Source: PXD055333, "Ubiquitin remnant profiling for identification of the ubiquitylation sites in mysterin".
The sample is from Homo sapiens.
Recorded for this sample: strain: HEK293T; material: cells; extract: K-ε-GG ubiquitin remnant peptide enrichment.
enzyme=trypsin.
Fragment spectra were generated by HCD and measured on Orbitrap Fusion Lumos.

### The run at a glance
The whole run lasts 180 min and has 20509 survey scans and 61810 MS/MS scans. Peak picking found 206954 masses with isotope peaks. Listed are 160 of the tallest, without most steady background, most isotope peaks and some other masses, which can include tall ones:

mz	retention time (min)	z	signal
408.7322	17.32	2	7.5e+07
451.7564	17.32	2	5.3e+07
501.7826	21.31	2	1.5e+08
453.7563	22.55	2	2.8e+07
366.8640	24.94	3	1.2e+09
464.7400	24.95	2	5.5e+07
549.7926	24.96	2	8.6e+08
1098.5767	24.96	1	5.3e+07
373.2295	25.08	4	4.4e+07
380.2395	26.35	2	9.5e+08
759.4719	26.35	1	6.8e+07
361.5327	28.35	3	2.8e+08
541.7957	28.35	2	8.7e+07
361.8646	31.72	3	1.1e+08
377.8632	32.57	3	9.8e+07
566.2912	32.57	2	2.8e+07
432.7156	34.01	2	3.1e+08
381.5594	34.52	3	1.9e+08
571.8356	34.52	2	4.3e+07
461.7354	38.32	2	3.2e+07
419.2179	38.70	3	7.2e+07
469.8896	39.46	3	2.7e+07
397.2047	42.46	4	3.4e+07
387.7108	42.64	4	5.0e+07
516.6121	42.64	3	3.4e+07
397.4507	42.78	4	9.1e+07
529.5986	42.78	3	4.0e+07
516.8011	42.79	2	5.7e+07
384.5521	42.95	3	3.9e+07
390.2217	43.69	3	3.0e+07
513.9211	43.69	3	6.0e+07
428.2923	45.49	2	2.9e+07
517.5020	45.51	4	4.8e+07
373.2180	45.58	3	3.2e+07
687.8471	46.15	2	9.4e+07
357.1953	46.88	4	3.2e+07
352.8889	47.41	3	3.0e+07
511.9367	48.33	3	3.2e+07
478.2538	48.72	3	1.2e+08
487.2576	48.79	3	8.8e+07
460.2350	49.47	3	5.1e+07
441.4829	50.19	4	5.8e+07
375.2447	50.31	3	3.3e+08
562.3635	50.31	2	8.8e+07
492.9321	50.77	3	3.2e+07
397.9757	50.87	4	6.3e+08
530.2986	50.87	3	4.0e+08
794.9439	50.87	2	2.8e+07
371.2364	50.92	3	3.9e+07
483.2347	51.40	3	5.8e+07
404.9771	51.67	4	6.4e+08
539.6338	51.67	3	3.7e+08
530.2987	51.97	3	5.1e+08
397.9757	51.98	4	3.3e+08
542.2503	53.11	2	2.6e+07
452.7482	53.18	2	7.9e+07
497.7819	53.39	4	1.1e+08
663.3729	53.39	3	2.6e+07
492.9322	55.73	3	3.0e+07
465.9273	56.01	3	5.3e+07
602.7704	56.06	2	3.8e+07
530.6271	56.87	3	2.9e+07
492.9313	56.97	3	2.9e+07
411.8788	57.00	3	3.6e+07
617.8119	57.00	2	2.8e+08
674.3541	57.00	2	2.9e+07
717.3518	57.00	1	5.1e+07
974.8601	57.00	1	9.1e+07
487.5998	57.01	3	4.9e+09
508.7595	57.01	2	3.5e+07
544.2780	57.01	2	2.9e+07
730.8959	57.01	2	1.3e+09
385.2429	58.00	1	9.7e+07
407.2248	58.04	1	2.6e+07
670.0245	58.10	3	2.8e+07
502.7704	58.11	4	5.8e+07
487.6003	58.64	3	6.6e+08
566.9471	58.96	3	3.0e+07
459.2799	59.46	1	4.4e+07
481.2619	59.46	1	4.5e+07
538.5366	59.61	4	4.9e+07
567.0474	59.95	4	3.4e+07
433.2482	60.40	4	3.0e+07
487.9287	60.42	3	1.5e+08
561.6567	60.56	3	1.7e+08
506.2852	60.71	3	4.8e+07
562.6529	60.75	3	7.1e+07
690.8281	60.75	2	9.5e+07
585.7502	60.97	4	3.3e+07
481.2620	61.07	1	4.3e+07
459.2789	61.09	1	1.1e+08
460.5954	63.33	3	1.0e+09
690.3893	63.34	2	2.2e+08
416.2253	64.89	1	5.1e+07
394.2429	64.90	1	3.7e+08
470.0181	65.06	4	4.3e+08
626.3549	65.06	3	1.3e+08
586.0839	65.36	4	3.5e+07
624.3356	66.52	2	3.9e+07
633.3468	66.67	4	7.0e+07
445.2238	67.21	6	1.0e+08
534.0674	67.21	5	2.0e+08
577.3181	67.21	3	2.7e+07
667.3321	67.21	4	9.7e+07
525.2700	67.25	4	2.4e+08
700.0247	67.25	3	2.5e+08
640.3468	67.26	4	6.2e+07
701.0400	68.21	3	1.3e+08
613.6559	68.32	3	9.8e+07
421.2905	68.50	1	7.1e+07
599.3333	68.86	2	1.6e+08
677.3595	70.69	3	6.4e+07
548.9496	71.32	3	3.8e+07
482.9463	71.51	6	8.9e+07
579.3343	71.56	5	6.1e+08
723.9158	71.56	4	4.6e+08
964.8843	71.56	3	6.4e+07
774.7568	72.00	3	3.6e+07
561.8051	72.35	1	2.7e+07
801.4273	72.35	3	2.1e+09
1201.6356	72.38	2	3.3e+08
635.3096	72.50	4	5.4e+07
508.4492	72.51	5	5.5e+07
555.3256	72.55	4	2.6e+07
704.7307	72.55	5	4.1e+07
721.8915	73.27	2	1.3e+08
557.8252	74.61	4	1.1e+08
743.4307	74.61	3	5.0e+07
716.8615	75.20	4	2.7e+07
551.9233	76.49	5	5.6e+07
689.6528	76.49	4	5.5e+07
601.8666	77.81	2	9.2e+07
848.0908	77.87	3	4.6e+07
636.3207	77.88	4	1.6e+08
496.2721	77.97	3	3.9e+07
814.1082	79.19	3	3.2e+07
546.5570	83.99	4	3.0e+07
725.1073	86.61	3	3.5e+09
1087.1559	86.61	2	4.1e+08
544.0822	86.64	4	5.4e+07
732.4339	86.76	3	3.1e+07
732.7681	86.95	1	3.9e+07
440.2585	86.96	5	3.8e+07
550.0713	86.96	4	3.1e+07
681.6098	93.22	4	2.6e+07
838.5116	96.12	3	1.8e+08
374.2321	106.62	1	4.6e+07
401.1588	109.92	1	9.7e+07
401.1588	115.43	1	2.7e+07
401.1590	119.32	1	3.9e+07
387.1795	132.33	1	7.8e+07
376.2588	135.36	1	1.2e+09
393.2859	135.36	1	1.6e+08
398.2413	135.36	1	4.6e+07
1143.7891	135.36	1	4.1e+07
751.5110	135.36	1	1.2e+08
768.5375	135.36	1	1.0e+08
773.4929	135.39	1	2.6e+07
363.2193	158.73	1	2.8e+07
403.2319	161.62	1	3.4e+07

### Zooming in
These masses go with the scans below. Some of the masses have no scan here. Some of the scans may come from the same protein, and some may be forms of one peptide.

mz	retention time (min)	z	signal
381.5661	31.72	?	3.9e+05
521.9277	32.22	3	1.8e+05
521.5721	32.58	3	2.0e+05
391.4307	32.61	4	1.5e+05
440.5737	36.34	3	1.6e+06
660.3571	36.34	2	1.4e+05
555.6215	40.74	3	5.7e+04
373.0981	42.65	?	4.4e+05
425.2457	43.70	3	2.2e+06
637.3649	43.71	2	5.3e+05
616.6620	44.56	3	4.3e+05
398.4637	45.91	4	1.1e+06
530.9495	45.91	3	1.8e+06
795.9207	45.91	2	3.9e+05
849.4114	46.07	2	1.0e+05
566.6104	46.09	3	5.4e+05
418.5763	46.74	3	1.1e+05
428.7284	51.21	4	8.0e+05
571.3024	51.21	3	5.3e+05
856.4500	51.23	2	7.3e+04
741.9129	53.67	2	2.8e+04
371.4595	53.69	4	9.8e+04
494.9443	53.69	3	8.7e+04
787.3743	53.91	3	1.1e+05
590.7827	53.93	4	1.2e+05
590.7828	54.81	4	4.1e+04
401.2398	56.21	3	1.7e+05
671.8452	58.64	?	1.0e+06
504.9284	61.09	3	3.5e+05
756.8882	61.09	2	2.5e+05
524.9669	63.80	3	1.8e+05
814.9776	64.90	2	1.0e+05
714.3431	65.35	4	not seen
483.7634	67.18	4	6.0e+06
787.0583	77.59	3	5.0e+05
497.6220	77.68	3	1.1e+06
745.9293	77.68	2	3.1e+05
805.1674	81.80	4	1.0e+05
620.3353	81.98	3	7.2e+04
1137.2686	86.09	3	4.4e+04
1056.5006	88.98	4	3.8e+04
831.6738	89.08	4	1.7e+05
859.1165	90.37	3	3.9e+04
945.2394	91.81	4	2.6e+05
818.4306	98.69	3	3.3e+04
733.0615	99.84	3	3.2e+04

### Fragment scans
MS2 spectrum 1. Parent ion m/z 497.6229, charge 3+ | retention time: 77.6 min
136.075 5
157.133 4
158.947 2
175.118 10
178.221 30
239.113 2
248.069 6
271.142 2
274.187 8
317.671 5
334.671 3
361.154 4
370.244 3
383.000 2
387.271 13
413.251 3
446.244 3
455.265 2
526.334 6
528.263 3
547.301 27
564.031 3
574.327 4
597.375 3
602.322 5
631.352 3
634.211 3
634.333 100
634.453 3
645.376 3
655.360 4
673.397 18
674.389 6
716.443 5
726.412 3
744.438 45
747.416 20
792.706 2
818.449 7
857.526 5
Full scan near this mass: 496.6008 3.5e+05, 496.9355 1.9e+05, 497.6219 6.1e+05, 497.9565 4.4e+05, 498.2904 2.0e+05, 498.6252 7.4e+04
Peak identities: y1 (175.118); y2 (274.187); y3 (387.271); y4 (547.301); y5 (634.333); y5++ (317.671); y6 (747.416); y7 (818.449); b3 (413.251); b4 (526.334); b5 (673.397); b6 (744.438); b7 (857.526); y3-NH3 (370.244); a6 (716.443); internal SC[Carbamidomethyl] (248.069); internal ISC[Carbamidomethyl] (361.154)
Peptide call: VK[GG]ALFAISC[Carbamidomethyl]LVR
Estimated confidence: very strong
Alternatives: none close

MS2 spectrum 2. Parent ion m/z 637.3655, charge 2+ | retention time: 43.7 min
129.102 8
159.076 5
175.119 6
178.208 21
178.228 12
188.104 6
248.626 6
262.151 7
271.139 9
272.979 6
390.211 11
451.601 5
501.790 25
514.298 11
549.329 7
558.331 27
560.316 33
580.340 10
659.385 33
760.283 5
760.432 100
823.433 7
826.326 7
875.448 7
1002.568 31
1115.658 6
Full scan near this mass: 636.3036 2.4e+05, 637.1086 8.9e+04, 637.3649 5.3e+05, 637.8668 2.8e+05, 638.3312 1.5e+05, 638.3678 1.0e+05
Peak identities: y1 (175.119); y2 (262.151); y3 (390.211); y5 (560.316); y6 (659.385); y7 (760.432); y8 (1002.568); y8++ (501.790); y9 (1115.658); y9++ (558.331); b2 (159.076); b4 (514.298); y9-H2O++ (549.329)
Peptide call: SAIK[GG]TVGLQSR
Estimated confidence: very strong
Alternatives: none close

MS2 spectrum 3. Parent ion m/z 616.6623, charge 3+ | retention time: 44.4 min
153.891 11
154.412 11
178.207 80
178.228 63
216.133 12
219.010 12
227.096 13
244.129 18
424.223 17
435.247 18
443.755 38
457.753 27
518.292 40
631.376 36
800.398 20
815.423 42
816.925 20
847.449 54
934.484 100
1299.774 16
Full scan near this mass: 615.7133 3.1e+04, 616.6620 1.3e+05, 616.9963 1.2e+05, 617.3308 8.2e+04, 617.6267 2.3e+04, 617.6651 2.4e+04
Peak identities: y3 (518.292); y4 (631.376); y6 (847.449); y6++ (424.223); y7 (934.484); y13++ (816.925); b2 (216.133); b7 (815.423); b8++ (457.753); internal KD (244.129)
Peptide call: SKDKLDQVSSEIK[GG]EK
Estimated confidence: moderate
Alternatives: SKDKLDQVSSEIKEK[GG], very weak

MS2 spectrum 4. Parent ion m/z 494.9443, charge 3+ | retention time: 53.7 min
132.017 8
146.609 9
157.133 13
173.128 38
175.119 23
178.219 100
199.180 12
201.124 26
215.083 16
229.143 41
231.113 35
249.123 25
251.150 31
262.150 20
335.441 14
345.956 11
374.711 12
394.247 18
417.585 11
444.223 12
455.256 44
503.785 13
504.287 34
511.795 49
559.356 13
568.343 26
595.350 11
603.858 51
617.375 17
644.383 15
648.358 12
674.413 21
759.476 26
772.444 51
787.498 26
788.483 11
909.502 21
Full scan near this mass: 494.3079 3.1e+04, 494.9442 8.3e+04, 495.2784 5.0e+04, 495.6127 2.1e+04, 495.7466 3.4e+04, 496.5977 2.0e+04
Peak identities: y1 (175.119); y4 (644.383); y5 (772.444); y6 (909.502); y6++ (455.256); y7++ (511.795); y8++ (568.343); y9++ (603.858); y9-NH3++ (595.350); a2 (249.123)
Peptide call: EFAILHQNLK[GG]R
Estimated confidence: very strong
Alternatives: none close

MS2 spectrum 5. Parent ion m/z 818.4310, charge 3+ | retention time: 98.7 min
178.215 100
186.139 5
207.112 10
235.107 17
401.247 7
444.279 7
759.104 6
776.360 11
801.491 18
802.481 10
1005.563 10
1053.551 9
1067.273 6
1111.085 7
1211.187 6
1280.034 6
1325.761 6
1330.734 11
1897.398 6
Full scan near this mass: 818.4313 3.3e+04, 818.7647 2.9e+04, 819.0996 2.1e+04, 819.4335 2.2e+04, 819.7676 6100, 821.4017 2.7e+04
Peak identities: y4 (444.279); y7 (801.491); y7++ (401.247); y9 (1005.563); y12 (1330.734); y18++ (1053.551); b2 (235.107); a2 (207.112); internal PEK[GG]SGY (776.360)
Peptide call: SFLPEK[GG]SGYPDIGFPLFPLSK
Estimated confidence: strong
Alternatives: none close

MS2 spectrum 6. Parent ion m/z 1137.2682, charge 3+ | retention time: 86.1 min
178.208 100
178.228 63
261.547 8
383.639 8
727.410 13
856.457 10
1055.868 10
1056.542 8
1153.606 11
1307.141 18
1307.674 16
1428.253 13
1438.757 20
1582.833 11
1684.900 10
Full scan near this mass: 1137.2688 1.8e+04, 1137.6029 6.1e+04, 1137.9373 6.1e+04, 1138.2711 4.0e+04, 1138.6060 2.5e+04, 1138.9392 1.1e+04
Peak identities: y6 (727.410); y7 (856.457); y10 (1153.606); y13 (1438.757); y15 (1582.833)
Peptide call: ILESLK[GG]NMTVEQLLTGSPTSPTVEPEKPTR
Estimated confidence: weak
Alternatives: none close

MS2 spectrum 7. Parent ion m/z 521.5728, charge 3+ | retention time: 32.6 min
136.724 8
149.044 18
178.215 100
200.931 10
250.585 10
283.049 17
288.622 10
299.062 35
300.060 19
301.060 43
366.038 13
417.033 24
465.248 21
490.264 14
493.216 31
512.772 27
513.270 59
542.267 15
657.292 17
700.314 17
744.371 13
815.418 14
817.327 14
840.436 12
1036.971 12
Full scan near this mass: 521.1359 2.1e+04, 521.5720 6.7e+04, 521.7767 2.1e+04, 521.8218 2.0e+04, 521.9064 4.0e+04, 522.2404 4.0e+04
Peak identities: y5 (542.267); y6 (657.292); y7 (817.327); y9++ (493.216)
Peptide call: SK[GG]TFPAC[Carbamidomethyl]DGSHNK
Estimated confidence: strong
Alternatives: none close

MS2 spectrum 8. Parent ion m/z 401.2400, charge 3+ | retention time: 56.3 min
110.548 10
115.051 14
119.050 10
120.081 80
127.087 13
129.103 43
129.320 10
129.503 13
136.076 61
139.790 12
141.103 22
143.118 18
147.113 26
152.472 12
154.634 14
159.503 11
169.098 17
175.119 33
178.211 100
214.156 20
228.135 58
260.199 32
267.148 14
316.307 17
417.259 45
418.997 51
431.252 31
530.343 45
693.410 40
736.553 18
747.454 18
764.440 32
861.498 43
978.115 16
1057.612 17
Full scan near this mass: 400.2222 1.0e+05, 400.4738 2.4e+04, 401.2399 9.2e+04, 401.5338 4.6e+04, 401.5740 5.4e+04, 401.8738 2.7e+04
Peak identities: y1 (175.119); y2 (417.259); y3 (530.343); y4 (693.410); y5 (764.440); y6 (861.498); y6++ (431.252); b2 (228.135); immonium Y (136.076)
Peptide call: VQLPAYLK[GG]R
Estimated confidence: very strong
Alternatives: none close

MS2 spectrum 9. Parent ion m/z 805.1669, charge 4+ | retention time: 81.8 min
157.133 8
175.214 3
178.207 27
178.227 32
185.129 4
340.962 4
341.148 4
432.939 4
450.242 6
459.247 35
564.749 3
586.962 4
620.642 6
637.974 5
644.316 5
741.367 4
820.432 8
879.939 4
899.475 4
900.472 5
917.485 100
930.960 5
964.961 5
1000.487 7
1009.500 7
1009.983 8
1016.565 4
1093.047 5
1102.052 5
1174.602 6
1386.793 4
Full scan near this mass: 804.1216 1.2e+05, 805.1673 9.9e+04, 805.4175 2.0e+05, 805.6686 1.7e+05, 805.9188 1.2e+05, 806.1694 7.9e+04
Peak identities: y7 (820.432); y8 (917.485); y8++ (459.247); y9 (1016.565); b2 (185.129); y8-H2O (899.475); y8-NH3 (900.472); y8-H2O++ (450.242); b18-NH3++ (1093.047); a2 (157.133); internal PNE (341.148)
Peptide call: LAPNEFPHK[GG]LYIQNYTSAVPGTC[Carbamidomethyl]LTIR
Estimated confidence: weak
Alternatives: none close

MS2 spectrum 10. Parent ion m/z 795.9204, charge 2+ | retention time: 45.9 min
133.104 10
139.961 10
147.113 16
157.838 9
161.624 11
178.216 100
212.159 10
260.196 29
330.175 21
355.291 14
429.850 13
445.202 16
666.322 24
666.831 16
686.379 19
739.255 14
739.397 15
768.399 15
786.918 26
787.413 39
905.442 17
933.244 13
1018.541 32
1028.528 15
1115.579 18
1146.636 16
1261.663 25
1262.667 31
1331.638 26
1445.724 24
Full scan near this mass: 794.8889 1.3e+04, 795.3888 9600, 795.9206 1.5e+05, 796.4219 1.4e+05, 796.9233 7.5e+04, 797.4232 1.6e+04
Peak identities: y1 (147.113); y2 (260.196); y8 (905.442); y9 (1018.541); y10 (1146.636); y11 (1261.663); b2 (330.175); b3 (445.202); b5 (686.379); b8 (1028.528); b9 (1115.579); b11 (1331.638); b11++ (666.322); p-H2O++ (786.918); p-NH3++ (787.413); y11 M+1 (1262.667)
Peptide call: SK[GG]DKLDQVSSEIK
Estimated confidence: very strong
Alternatives: none close

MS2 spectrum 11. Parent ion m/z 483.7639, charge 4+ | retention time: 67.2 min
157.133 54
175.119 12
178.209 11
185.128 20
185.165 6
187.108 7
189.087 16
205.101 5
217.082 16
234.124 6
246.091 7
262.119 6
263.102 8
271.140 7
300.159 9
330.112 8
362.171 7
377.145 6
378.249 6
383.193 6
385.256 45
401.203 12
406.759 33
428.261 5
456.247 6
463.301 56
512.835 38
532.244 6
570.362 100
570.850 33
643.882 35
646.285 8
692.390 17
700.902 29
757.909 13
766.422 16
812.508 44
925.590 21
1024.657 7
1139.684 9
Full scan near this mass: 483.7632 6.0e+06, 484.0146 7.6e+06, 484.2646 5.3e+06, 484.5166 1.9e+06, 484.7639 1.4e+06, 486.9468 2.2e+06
Peak identities: y1 (175.119); y3 (385.256); y6 (812.508); y6++ (406.759); y7 (925.590); y7++ (463.301); y8 (1024.657); y8++ (512.835); y9 (1139.684); y10++ (643.882); y11++ (700.902); y12++ (766.422); b2 (185.128); b3 (300.159); b4 (401.203); b5 (532.244); b6 (646.285); y11-NH3++ (692.390); y12-NH3++ (757.909); b4-H2O (383.193); a2 (157.133); internal DT-CO (189.087); internal DT (217.082); internal NF-CO (234.124); internal MN (246.091); internal NF (262.119); internal FD (263.102); internal FDV (362.171); internal NFD (377.145); internal K[GG]GK (428.261)
Peptide call: ALDTMNFDVIK[GG]GKPIR
Estimated confidence: very strong
Alternatives: none close

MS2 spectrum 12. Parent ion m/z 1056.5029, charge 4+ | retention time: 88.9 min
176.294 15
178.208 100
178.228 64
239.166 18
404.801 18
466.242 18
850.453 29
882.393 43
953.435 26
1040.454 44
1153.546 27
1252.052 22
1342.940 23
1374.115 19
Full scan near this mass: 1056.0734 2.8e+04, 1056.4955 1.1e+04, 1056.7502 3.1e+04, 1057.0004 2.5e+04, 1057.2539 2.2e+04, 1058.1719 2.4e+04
Peak identities: y3 (466.242); y7 (882.393); y8 (953.435); y9 (1040.454); y10 (1153.546); b21++ (1252.052)
Peptide call: ALEM[Oxidation]SLAETK[GG]PQVPSC[Carbamidomethyl]QEEEDLALAQALSASEAEYQR
Estimated confidence: weak
Alternatives: none close

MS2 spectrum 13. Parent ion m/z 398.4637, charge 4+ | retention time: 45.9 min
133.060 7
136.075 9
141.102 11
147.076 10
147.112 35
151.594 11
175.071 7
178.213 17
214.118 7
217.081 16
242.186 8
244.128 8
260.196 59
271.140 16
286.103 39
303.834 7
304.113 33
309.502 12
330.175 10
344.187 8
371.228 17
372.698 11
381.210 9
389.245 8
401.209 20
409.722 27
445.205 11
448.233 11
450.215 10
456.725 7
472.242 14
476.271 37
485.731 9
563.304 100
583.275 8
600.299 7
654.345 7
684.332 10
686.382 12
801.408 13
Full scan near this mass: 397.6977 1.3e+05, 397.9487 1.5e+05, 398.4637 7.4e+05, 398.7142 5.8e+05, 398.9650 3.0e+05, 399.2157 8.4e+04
Same neutral mass as scan 10, at another charge and at about the same time. Recurring here: that scan's b2, b3, b5, y1 and y2.
Peak identities: y1 (147.112); y2 (260.196); y4 (476.271); y5 (563.304); b2 (330.175); b3 (445.205); b5 (686.382); b6 (801.408); b6++ (401.209); y2-H2O (242.186); y3-H2O (371.228); b7-NH3++ (456.725); internal SS-CO (147.076); internal SS (175.071); internal SE (217.081); internal DK (244.128); internal SSE-H2O (286.103); internal SSE (304.113); internal DKLD (472.242)
Peptide call: SK[GG]DKLDQVSSEIK
Estimated confidence: strong
Alternatives: none close

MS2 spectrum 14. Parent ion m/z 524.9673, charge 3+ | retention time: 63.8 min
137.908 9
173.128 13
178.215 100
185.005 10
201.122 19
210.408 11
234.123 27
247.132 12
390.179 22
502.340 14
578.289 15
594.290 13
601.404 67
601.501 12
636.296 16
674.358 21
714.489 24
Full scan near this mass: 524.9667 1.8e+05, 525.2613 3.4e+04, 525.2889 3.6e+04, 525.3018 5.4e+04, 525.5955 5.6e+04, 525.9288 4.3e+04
Peak identities: y3 (502.340); y4 (601.404); y5 (714.489); b3 (390.179); a2 (234.123)
Peptide call: NFQINNQIVK[GG]LK
Estimated confidence: moderate
Alternatives: NFQINNQIVKLK[GG], very weak

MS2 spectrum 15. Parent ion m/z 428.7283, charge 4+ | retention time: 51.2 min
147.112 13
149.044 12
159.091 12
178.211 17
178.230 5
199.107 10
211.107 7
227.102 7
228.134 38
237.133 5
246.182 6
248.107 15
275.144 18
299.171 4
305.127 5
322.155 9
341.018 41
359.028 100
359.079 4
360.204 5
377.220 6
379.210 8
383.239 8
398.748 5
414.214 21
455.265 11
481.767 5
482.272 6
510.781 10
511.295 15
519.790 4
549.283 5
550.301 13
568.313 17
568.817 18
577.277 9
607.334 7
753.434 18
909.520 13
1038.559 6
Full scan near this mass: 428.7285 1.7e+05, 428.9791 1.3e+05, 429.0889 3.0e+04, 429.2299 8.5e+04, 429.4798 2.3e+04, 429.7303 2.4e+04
Peak identities: y1 (147.112); y2 (246.182); y3 (383.239); y4 (511.295); y5 (753.434); y5++ (377.220); y7 (909.520); y7++ (455.265); y8 (1038.559); y8++ (519.790); y9++ (568.313); y9+++ (379.210); b2 (228.134); b3 (414.214); b4 (577.277); y8-H2O++ (510.781); b2-NH3 (211.107); a4 (549.283); internal PE-CO (199.107); internal PE (227.102); internal HV (237.133); immonium W (159.091); y9++ M+1 (568.817)
Peptide call: VQWYPEGVK[GG]QHVK
Estimated confidence: very strong
Alternatives: none close

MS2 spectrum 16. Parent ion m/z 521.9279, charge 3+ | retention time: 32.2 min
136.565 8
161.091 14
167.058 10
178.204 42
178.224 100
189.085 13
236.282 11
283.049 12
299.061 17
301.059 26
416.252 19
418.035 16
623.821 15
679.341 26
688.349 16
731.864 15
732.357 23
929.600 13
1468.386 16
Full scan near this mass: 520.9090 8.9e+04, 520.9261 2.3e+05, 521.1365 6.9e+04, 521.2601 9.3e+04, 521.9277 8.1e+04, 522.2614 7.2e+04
Peak identities: y4 (416.252); y10++ (623.821); y11++ (688.349); y12++ (731.864); b2 (189.085); y11-H2O++ (679.341); a2 (161.091)
Peptide call: TSEAK[GG]KEEMPATK
Estimated confidence: weak
Alternatives: TSEAKK[GG]EEMPATK, weak

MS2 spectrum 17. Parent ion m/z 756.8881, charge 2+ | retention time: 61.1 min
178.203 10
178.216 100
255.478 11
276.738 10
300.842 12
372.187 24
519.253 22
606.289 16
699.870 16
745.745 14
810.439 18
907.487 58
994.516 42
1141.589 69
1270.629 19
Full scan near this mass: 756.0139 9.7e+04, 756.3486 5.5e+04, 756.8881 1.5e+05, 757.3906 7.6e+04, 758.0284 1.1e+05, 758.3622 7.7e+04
Peak identities: y8 (810.439); y9 (907.487); y10 (994.516); y11 (1141.589); y12 (1270.629); b2 (372.187); b3 (519.253); b4 (606.289)
Peptide call: K[GG]EFSPFGSITSAK
Estimated confidence: strong
Alternatives: none close

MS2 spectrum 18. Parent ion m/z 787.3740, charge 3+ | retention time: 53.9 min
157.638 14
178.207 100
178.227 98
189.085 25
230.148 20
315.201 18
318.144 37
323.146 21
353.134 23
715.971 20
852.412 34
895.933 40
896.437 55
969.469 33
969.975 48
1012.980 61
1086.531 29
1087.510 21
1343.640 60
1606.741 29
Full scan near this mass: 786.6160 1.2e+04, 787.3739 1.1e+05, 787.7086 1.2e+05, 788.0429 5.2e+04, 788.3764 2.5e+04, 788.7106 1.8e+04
Peak identities: y3 (315.201); y11 (1343.640); y14++ (852.412); y15++ (895.933); y16++ (969.469); y17++ (1012.980); y18++ (1086.531); b2 (189.085); b3-H2O (318.144); internal TK (230.148); y15++ M+1 (896.437); y16++ M+1 (969.975)
Peptide call: STFSFSMTKPSEK[GG]ESEQPAK
Estimated confidence: strong
Alternatives: none close

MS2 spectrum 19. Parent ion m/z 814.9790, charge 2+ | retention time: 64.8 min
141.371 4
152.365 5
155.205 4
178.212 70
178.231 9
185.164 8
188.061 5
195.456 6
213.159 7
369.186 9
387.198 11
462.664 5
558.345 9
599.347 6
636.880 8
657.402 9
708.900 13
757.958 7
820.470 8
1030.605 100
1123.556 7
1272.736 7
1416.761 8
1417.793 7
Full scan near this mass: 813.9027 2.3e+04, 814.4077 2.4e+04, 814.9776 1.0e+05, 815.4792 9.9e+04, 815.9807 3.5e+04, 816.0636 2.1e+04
Peak identities: y5 (558.345); y6 (657.402); y7 (820.470); y9 (1030.605); y10 (1272.736); y10++ (636.880); y12++ (708.900); b2 (213.159); b5 (599.347); a2 (185.164); internal GSK[GG]-H2O (369.186); internal GSK[GG] (387.198)
Peptide call: IVGSK[GG]PLYVALAQR
Estimated confidence: strong
Alternatives: none close

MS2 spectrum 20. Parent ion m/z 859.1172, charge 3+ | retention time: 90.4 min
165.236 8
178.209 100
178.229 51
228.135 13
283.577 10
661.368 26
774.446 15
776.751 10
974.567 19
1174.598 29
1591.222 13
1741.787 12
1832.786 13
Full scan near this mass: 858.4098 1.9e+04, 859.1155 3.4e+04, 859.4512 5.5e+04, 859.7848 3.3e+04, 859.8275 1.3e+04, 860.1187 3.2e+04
Peak identities: y6 (661.368); y7 (774.446); y9 (974.567); y20++ (1174.598); b2 (228.135)
Peptide call: LNPNLYDNGK[GG]VC[Carbamidomethyl]VSLLGTWIGK
Estimated confidence: weak
Alternatives: none close

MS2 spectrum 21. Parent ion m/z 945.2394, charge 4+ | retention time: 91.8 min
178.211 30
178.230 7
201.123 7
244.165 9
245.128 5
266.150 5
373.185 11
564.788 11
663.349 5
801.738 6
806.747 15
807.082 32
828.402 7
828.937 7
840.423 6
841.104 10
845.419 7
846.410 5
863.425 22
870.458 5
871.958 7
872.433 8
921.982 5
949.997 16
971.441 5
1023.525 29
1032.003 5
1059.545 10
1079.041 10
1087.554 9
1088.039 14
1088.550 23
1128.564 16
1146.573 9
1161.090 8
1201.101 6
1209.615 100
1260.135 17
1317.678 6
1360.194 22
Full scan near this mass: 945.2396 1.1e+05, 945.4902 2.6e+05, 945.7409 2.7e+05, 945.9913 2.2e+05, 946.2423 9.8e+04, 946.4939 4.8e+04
Peak identities: y2 (244.165); y14++ (871.958); y16++ (949.997); y17++ (1023.525); y18++ (1087.554); y19++ (1161.090); y20++ (1209.615); y20+++ (806.747); y21++ (1260.135); y21+++ (840.423); y23++ (1360.194); b9 (863.425); b11 (1059.545); b12 (1146.573); y18-NH3++ (1079.041); y20-NH3++ (1201.101); b9-H2O (845.419); b12-H2O (1128.564); internal LS (201.123); internal PF (245.128); internal PFQ (373.185); y20+++ M+1 (807.082)
Peptide call: FGLSSGLSNPVSLTPFQFGVSNLGQEEKK[GG]EELPK
Estimated confidence: weak
Alternatives: FGLSSGLSNPVSLTPFQFGVSNLGQEEK[GG]KEELPK, weak

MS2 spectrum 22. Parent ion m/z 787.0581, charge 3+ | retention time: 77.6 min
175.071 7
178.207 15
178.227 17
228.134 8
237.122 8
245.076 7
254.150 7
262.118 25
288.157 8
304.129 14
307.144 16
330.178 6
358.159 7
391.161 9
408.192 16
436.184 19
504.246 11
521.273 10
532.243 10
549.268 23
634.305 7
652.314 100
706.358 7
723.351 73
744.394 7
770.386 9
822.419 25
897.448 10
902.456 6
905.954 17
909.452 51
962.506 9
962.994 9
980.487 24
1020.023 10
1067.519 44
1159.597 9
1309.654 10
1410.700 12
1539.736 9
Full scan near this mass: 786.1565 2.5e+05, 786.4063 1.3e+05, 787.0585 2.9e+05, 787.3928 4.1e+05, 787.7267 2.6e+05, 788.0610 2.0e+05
Peak identities: y2 (307.144); y3 (408.192); y5 (652.314); y6 (723.351); y7 (822.419); y8 (909.452); y9 (980.487); y10 (1067.519); y11 (1309.654); y12 (1410.700); y13 (1539.736); y13++ (770.386); y16++ (905.954); y17++ (962.506); b2 (175.071); b4 (436.184); b5 (549.268); y3-NH3 (391.161); y5-H2O (634.305); y16-NH3++ (897.448); b3-H2O (304.129); b5-NH3 (532.243); a5 (521.273); internal NL (228.134); internal FN (262.118); internal K[GG]S (330.178)
Peptide call: SSFNLGTIETK[GG]SASVAPFTC[Carbamidomethyl]K
Estimated confidence: very strong
Alternatives: none close

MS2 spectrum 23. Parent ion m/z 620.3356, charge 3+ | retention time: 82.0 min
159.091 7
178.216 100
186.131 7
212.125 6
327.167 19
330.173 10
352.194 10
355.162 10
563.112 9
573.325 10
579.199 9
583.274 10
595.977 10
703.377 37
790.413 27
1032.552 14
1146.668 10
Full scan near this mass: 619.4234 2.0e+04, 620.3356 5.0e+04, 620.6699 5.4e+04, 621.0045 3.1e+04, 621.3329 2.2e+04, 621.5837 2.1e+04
Peak identities: y7 (703.377); y7++ (352.194); y8 (790.413); y9 (1032.552); y10++ (573.325); b4-H2O (355.162); b6-H2O (583.274)
Peptide call: EGSVLDILK[GG]SPGFASPK
Estimated confidence: strong
Alternatives: none close

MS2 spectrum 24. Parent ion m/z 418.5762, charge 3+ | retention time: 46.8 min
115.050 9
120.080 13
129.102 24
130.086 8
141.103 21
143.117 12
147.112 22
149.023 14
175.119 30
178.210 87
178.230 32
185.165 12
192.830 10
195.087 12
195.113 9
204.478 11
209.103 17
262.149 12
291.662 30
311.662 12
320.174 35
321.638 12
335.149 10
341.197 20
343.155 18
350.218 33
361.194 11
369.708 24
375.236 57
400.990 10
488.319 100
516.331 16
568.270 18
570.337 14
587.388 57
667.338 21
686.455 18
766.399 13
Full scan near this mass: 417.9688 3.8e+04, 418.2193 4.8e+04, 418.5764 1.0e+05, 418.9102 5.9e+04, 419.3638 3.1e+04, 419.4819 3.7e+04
Peak identities: y1 (175.119); y2 (262.149); y3 (375.236); y4 (488.319); y5 (587.388); y6 (686.455); b2 (195.087); b4 (568.270); b5 (667.338); b6 (766.399)
Peptide call: HGMK[GG]VVLISR
Estimated confidence: very strong
Alternatives: none close

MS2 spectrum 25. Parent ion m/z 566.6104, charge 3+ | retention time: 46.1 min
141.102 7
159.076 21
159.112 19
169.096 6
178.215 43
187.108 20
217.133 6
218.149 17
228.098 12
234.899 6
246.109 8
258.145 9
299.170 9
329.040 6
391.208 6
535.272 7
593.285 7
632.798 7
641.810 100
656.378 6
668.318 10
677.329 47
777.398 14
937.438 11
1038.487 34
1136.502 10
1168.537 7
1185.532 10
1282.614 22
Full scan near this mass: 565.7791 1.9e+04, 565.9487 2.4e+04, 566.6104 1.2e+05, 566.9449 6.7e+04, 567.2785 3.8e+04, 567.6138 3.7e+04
Peak identities: y2 (218.149); y5 (535.272); y6 (777.398); y7 (937.438); y8 (1038.487); y9++ (593.285); y10 (1282.614); y10++ (641.810); y11++ (677.329); b2 (159.076); b3 (246.109); b11++ (632.798); y9-NH3 (1168.537); y11-H2O++ (668.318); b3-H2O (228.098); internal AP-CO (141.102); internal SV-CO (159.112); internal AP (169.096); internal SV (187.108); internal ASV (258.145)
Peptide call: SASVAPFTC[Carbamidomethyl]K[GG]TSEAK
Estimated confidence: very strong
Alternatives: none close

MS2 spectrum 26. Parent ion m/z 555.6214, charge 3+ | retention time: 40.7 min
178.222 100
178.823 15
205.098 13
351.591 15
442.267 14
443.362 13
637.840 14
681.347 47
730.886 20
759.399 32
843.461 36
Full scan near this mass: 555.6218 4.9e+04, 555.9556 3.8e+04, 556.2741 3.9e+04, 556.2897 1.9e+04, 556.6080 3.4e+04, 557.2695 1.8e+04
Peak identities: y6 (843.461); y10++ (637.840); y11++ (681.347); y12++ (730.886); y13++ (759.399); b2 (205.098)
Peptide call: FGVSSESKPEEVK[GG]K
Estimated confidence: moderate
Alternatives: FGVSSESKPEEVKK[GG], very weak

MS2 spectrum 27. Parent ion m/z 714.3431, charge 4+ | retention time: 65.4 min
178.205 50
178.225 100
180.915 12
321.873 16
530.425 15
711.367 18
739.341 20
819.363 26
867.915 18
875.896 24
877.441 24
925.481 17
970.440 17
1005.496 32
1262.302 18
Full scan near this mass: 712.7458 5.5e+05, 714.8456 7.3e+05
Peak identities: y7 (877.441); y8 (1005.496); b12++ (739.341); b13++ (819.363); b14++ (875.896)
Peptide call: FKKPEGSWDC[Carbamidomethyl]ELC[Carbamidomethyl]LVQNK[GG]ADSTK
Estimated confidence: weak
Alternatives: none close

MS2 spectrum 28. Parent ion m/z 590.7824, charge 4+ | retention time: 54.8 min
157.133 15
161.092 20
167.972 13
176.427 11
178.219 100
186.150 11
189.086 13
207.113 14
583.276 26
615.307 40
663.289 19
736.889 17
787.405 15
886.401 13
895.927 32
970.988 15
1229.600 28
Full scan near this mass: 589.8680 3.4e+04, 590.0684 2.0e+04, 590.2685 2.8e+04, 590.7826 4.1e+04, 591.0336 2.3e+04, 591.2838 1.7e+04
Peak identities: y11 (1229.600); y11++ (615.307); y15++ (895.927); b2 (189.086); b15-NH3++ (886.401); a2 (161.092)
Peptide call: STFSFSMTK[GG]PSEKESEQPAK
Estimated confidence: weak
Alternatives: none close

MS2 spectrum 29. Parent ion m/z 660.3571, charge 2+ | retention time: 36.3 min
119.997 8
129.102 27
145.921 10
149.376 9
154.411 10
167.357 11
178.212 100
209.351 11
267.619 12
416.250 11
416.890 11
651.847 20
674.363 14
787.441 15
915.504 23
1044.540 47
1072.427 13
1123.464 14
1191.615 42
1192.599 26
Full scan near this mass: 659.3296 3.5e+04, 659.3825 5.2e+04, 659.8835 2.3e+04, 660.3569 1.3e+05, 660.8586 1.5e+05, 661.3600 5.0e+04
Peak identities: y4 (674.363); y5 (787.441); y6 (915.504); y7 (1044.540); y8 (1191.615); p-NH3++ (651.847)
Peptide call: KFEQLK[GG]QER
Estimated confidence: very strong
Alternatives: none close

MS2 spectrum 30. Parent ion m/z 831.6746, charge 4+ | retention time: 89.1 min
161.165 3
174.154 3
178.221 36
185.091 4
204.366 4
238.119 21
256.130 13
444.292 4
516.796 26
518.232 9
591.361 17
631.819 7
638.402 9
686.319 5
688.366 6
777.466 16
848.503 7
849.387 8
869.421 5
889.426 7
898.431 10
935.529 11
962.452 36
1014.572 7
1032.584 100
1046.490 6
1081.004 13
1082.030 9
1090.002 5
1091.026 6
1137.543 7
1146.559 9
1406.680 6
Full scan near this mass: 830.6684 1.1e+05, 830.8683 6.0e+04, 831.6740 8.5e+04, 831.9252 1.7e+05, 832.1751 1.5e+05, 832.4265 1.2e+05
Peak identities: y4 (444.292); y5 (591.361); y7 (777.466); y8 (848.503); y9 (935.529); y10 (1032.584); y10++ (516.796); b4 (518.232); b6 (686.319); b17++ (962.452); b19++ (1046.490); b20++ (1090.002); b21++ (1146.559); y10-H2O (1014.572); b3-H2O++ (185.091); b16-NH3++ (889.426); b20-H2O++ (1081.004); b21-H2O++ (1137.543); internal PAS-H2O (238.119); internal PAS (256.130)
Peptide call: KEEMPATK[GG]GGFSFGNVEPASLPSASVFVLGR
Estimated confidence: strong
Alternatives: none close

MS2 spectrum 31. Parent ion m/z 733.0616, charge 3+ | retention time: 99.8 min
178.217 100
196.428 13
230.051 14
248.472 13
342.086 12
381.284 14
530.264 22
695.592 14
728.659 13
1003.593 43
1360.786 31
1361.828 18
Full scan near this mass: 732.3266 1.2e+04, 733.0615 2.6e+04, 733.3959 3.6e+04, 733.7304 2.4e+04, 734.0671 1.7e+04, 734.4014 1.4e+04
Peak identities: y8 (1003.593); y11 (1360.786); internal PDIGF (530.264)
Peptide call: SGYPDIGFPLFPLSK[GG]GFIK
Estimated confidence: weak
Alternatives: SGYPDIGFPLFPLSKGFIK[GG], very weak

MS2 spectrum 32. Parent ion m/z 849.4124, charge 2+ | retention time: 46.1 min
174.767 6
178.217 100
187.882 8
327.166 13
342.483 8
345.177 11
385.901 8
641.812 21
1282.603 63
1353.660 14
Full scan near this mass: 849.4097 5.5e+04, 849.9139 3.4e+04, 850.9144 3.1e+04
Peak identities: y10 (1282.603); y10++ (641.812); y11 (1353.660); b4 (345.177); b4-H2O (327.166)
Peptide call: SASVAPFTC[Carbamidomethyl]K[GG]TSEAK
Estimated confidence: weak
Alternatives: none close

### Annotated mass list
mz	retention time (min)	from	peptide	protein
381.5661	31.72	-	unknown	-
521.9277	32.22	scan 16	TSEAK[GG]KEEMPATK (site uncertain)	NUP153
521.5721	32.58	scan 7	SK[GG]TFPAC[Carbamidomethyl]DGSHNK	CISD2
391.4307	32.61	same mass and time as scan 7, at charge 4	SK[GG]TFPAC[Carbamidomethyl]DGSHNK	CISD2
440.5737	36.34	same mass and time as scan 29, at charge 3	KFEQLK[GG]QER	PABPC4
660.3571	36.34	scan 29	KFEQLK[GG]QER	PABPC4
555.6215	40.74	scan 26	FGVSSESKPEEVK[GG]K (site uncertain)	NUP153
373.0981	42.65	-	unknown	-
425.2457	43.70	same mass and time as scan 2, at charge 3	SAIK[GG]TVGLQSR	HSD17B12
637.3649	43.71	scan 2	SAIK[GG]TVGLQSR	HSD17B12
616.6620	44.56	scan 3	SKDKLDQVSSEIK[GG]EK (site uncertain)	HSD17B12
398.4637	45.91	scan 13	SK[GG]DKLDQVSSEIK	HSD17B12
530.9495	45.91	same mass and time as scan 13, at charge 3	SK[GG]DKLDQVSSEIK	HSD17B12
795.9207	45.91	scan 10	SK[GG]DKLDQVSSEIK	HSD17B12
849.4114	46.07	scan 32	SASVAPFTC[Carbamidomethyl]K[GG]TSEAK (uncertain)	NUP153, if the peptide is right
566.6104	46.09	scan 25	SASVAPFTC[Carbamidomethyl]K[GG]TSEAK	NUP153
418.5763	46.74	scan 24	HGMK[GG]VVLISR	HSD17B12
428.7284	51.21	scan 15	VQWYPEGVK[GG]QHVK	UBE2O
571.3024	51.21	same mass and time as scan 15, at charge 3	VQWYPEGVK[GG]QHVK	UBE2O
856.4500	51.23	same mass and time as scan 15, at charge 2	VQWYPEGVK[GG]QHVK	UBE2O
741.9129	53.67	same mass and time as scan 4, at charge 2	EFAILHQNLK[GG]R	SNX27
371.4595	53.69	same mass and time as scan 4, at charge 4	EFAILHQNLK[GG]R	SNX27
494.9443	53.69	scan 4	EFAILHQNLK[GG]R	SNX27
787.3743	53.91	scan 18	STFSFSMTKPSEK[GG]ESEQPAK	NUP153
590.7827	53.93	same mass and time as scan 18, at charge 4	STFSFSMTKPSEK[GG]ESEQPAK	NUP153
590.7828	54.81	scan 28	STFSFSMTK[GG]PSEKESEQPAK (uncertain)	NUP153, if the peptide is right
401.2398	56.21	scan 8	VQLPAYLK[GG]R	CISD2
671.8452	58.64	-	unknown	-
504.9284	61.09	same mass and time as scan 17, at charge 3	K[GG]EFSPFGSITSAK	PABPC4
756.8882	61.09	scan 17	K[GG]EFSPFGSITSAK	PABPC4
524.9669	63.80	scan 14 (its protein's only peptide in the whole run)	NFQINNQIVK[GG]LK (site uncertain)	ZDHHC9 (rests on one peptide)
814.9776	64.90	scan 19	IVGSK[GG]PLYVALAQR	PABPC4
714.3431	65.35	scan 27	FKKPEGSWDC[Carbamidomethyl]ELC[Carbamidomethyl]LVQNK[GG]ADSTK (uncertain)	NUP153, if the peptide is right
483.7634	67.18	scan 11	ALDTMNFDVIK[GG]GKPIR	PABPC4
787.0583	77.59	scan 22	SSFNLGTIETK[GG]SASVAPFTC[Carbamidomethyl]K	NUP153
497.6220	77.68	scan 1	VK[GG]ALFAISC[Carbamidomethyl]LVR	HSPBP1
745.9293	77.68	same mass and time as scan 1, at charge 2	VK[GG]ALFAISC[Carbamidomethyl]LVR	HSPBP1
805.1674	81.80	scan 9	LAPNEFPHK[GG]LYIQNYTSAVPGTC[Carbamidomethyl]LTIR (uncertain)	SNX27, if the peptide is right
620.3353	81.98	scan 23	EGSVLDILK[GG]SPGFASPK	NUP153
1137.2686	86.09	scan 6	ILESLK[GG]NMTVEQLLTGSPTSPTVEPEKPTR (uncertain)	UBE2O, if the peptide is right
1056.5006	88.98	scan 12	ALEM[Oxidation]SLAETK[GG]PQVPSC[Carbamidomethyl]QEEEDLALAQALSASEAEYQR (uncertain)	ZFAND2B, if the peptide is right
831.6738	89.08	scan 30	KEEMPATK[GG]GGFSFGNVEPASLPSASVFVLGR	NUP153
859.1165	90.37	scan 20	LNPNLYDNGK[GG]VC[Carbamidomethyl]VSLLGTWIGK (uncertain)	UBE2O, if the peptide is right
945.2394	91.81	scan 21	FGLSSGLSNPVSLTPFQFGVSNLGQEEKK[GG]EELPK (site uncertain)	NUP153
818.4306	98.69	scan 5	SFLPEK[GG]SGYPDIGFPLFPLSK	UBE2O
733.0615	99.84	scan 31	SGYPDIGFPLFPLSK[GG]GFIK (uncertain)	UBE2O, if the peptide is right

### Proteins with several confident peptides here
- Scans 2, 3, 10, 13 and 24: 4 peptides of Very-long-chain 3-oxoacyl-CoA reductase (HSD17B12, Q53GQ0). These scans cover residues 73-97 and 258-268 of its 312 residues.
- Scans 5 and 15: 2 peptides of (E3-independent) E2 ubiquitin-conjugating enzyme (UBE2O, Q9C0C9). These scans cover residues 124-136 and 1243-1263 of its 1292 residues. Scans 6, 20 and 31 may belong here too.
- Scans 7 and 8: 2 peptides of CDGSH iron-sulfur domain-containing protein 2 (CISD2, Q8N5K1). These scans cover residues 12-20 and 104-116 of its 135 residues.
- Scans 11, 17, 19 and 29: 4 peptides of Polyadenylate-binding protein 4 (PABPC4, Q13310). These scans cover residues 68-83, 279-287, 312-324 and 357-370 of its 644 residues.
- Scans 16, 18, 21, 22, 23, 25, 26 and 30: 8 peptides of Nuclear pore complex protein Nup153 (NUP153, P49790). These scans cover residues 605-621, 961-974, 983-1016, 1046-1102 and 1149-1168 of its 1475 residues. Scans 27, 28 and 32 may belong here too.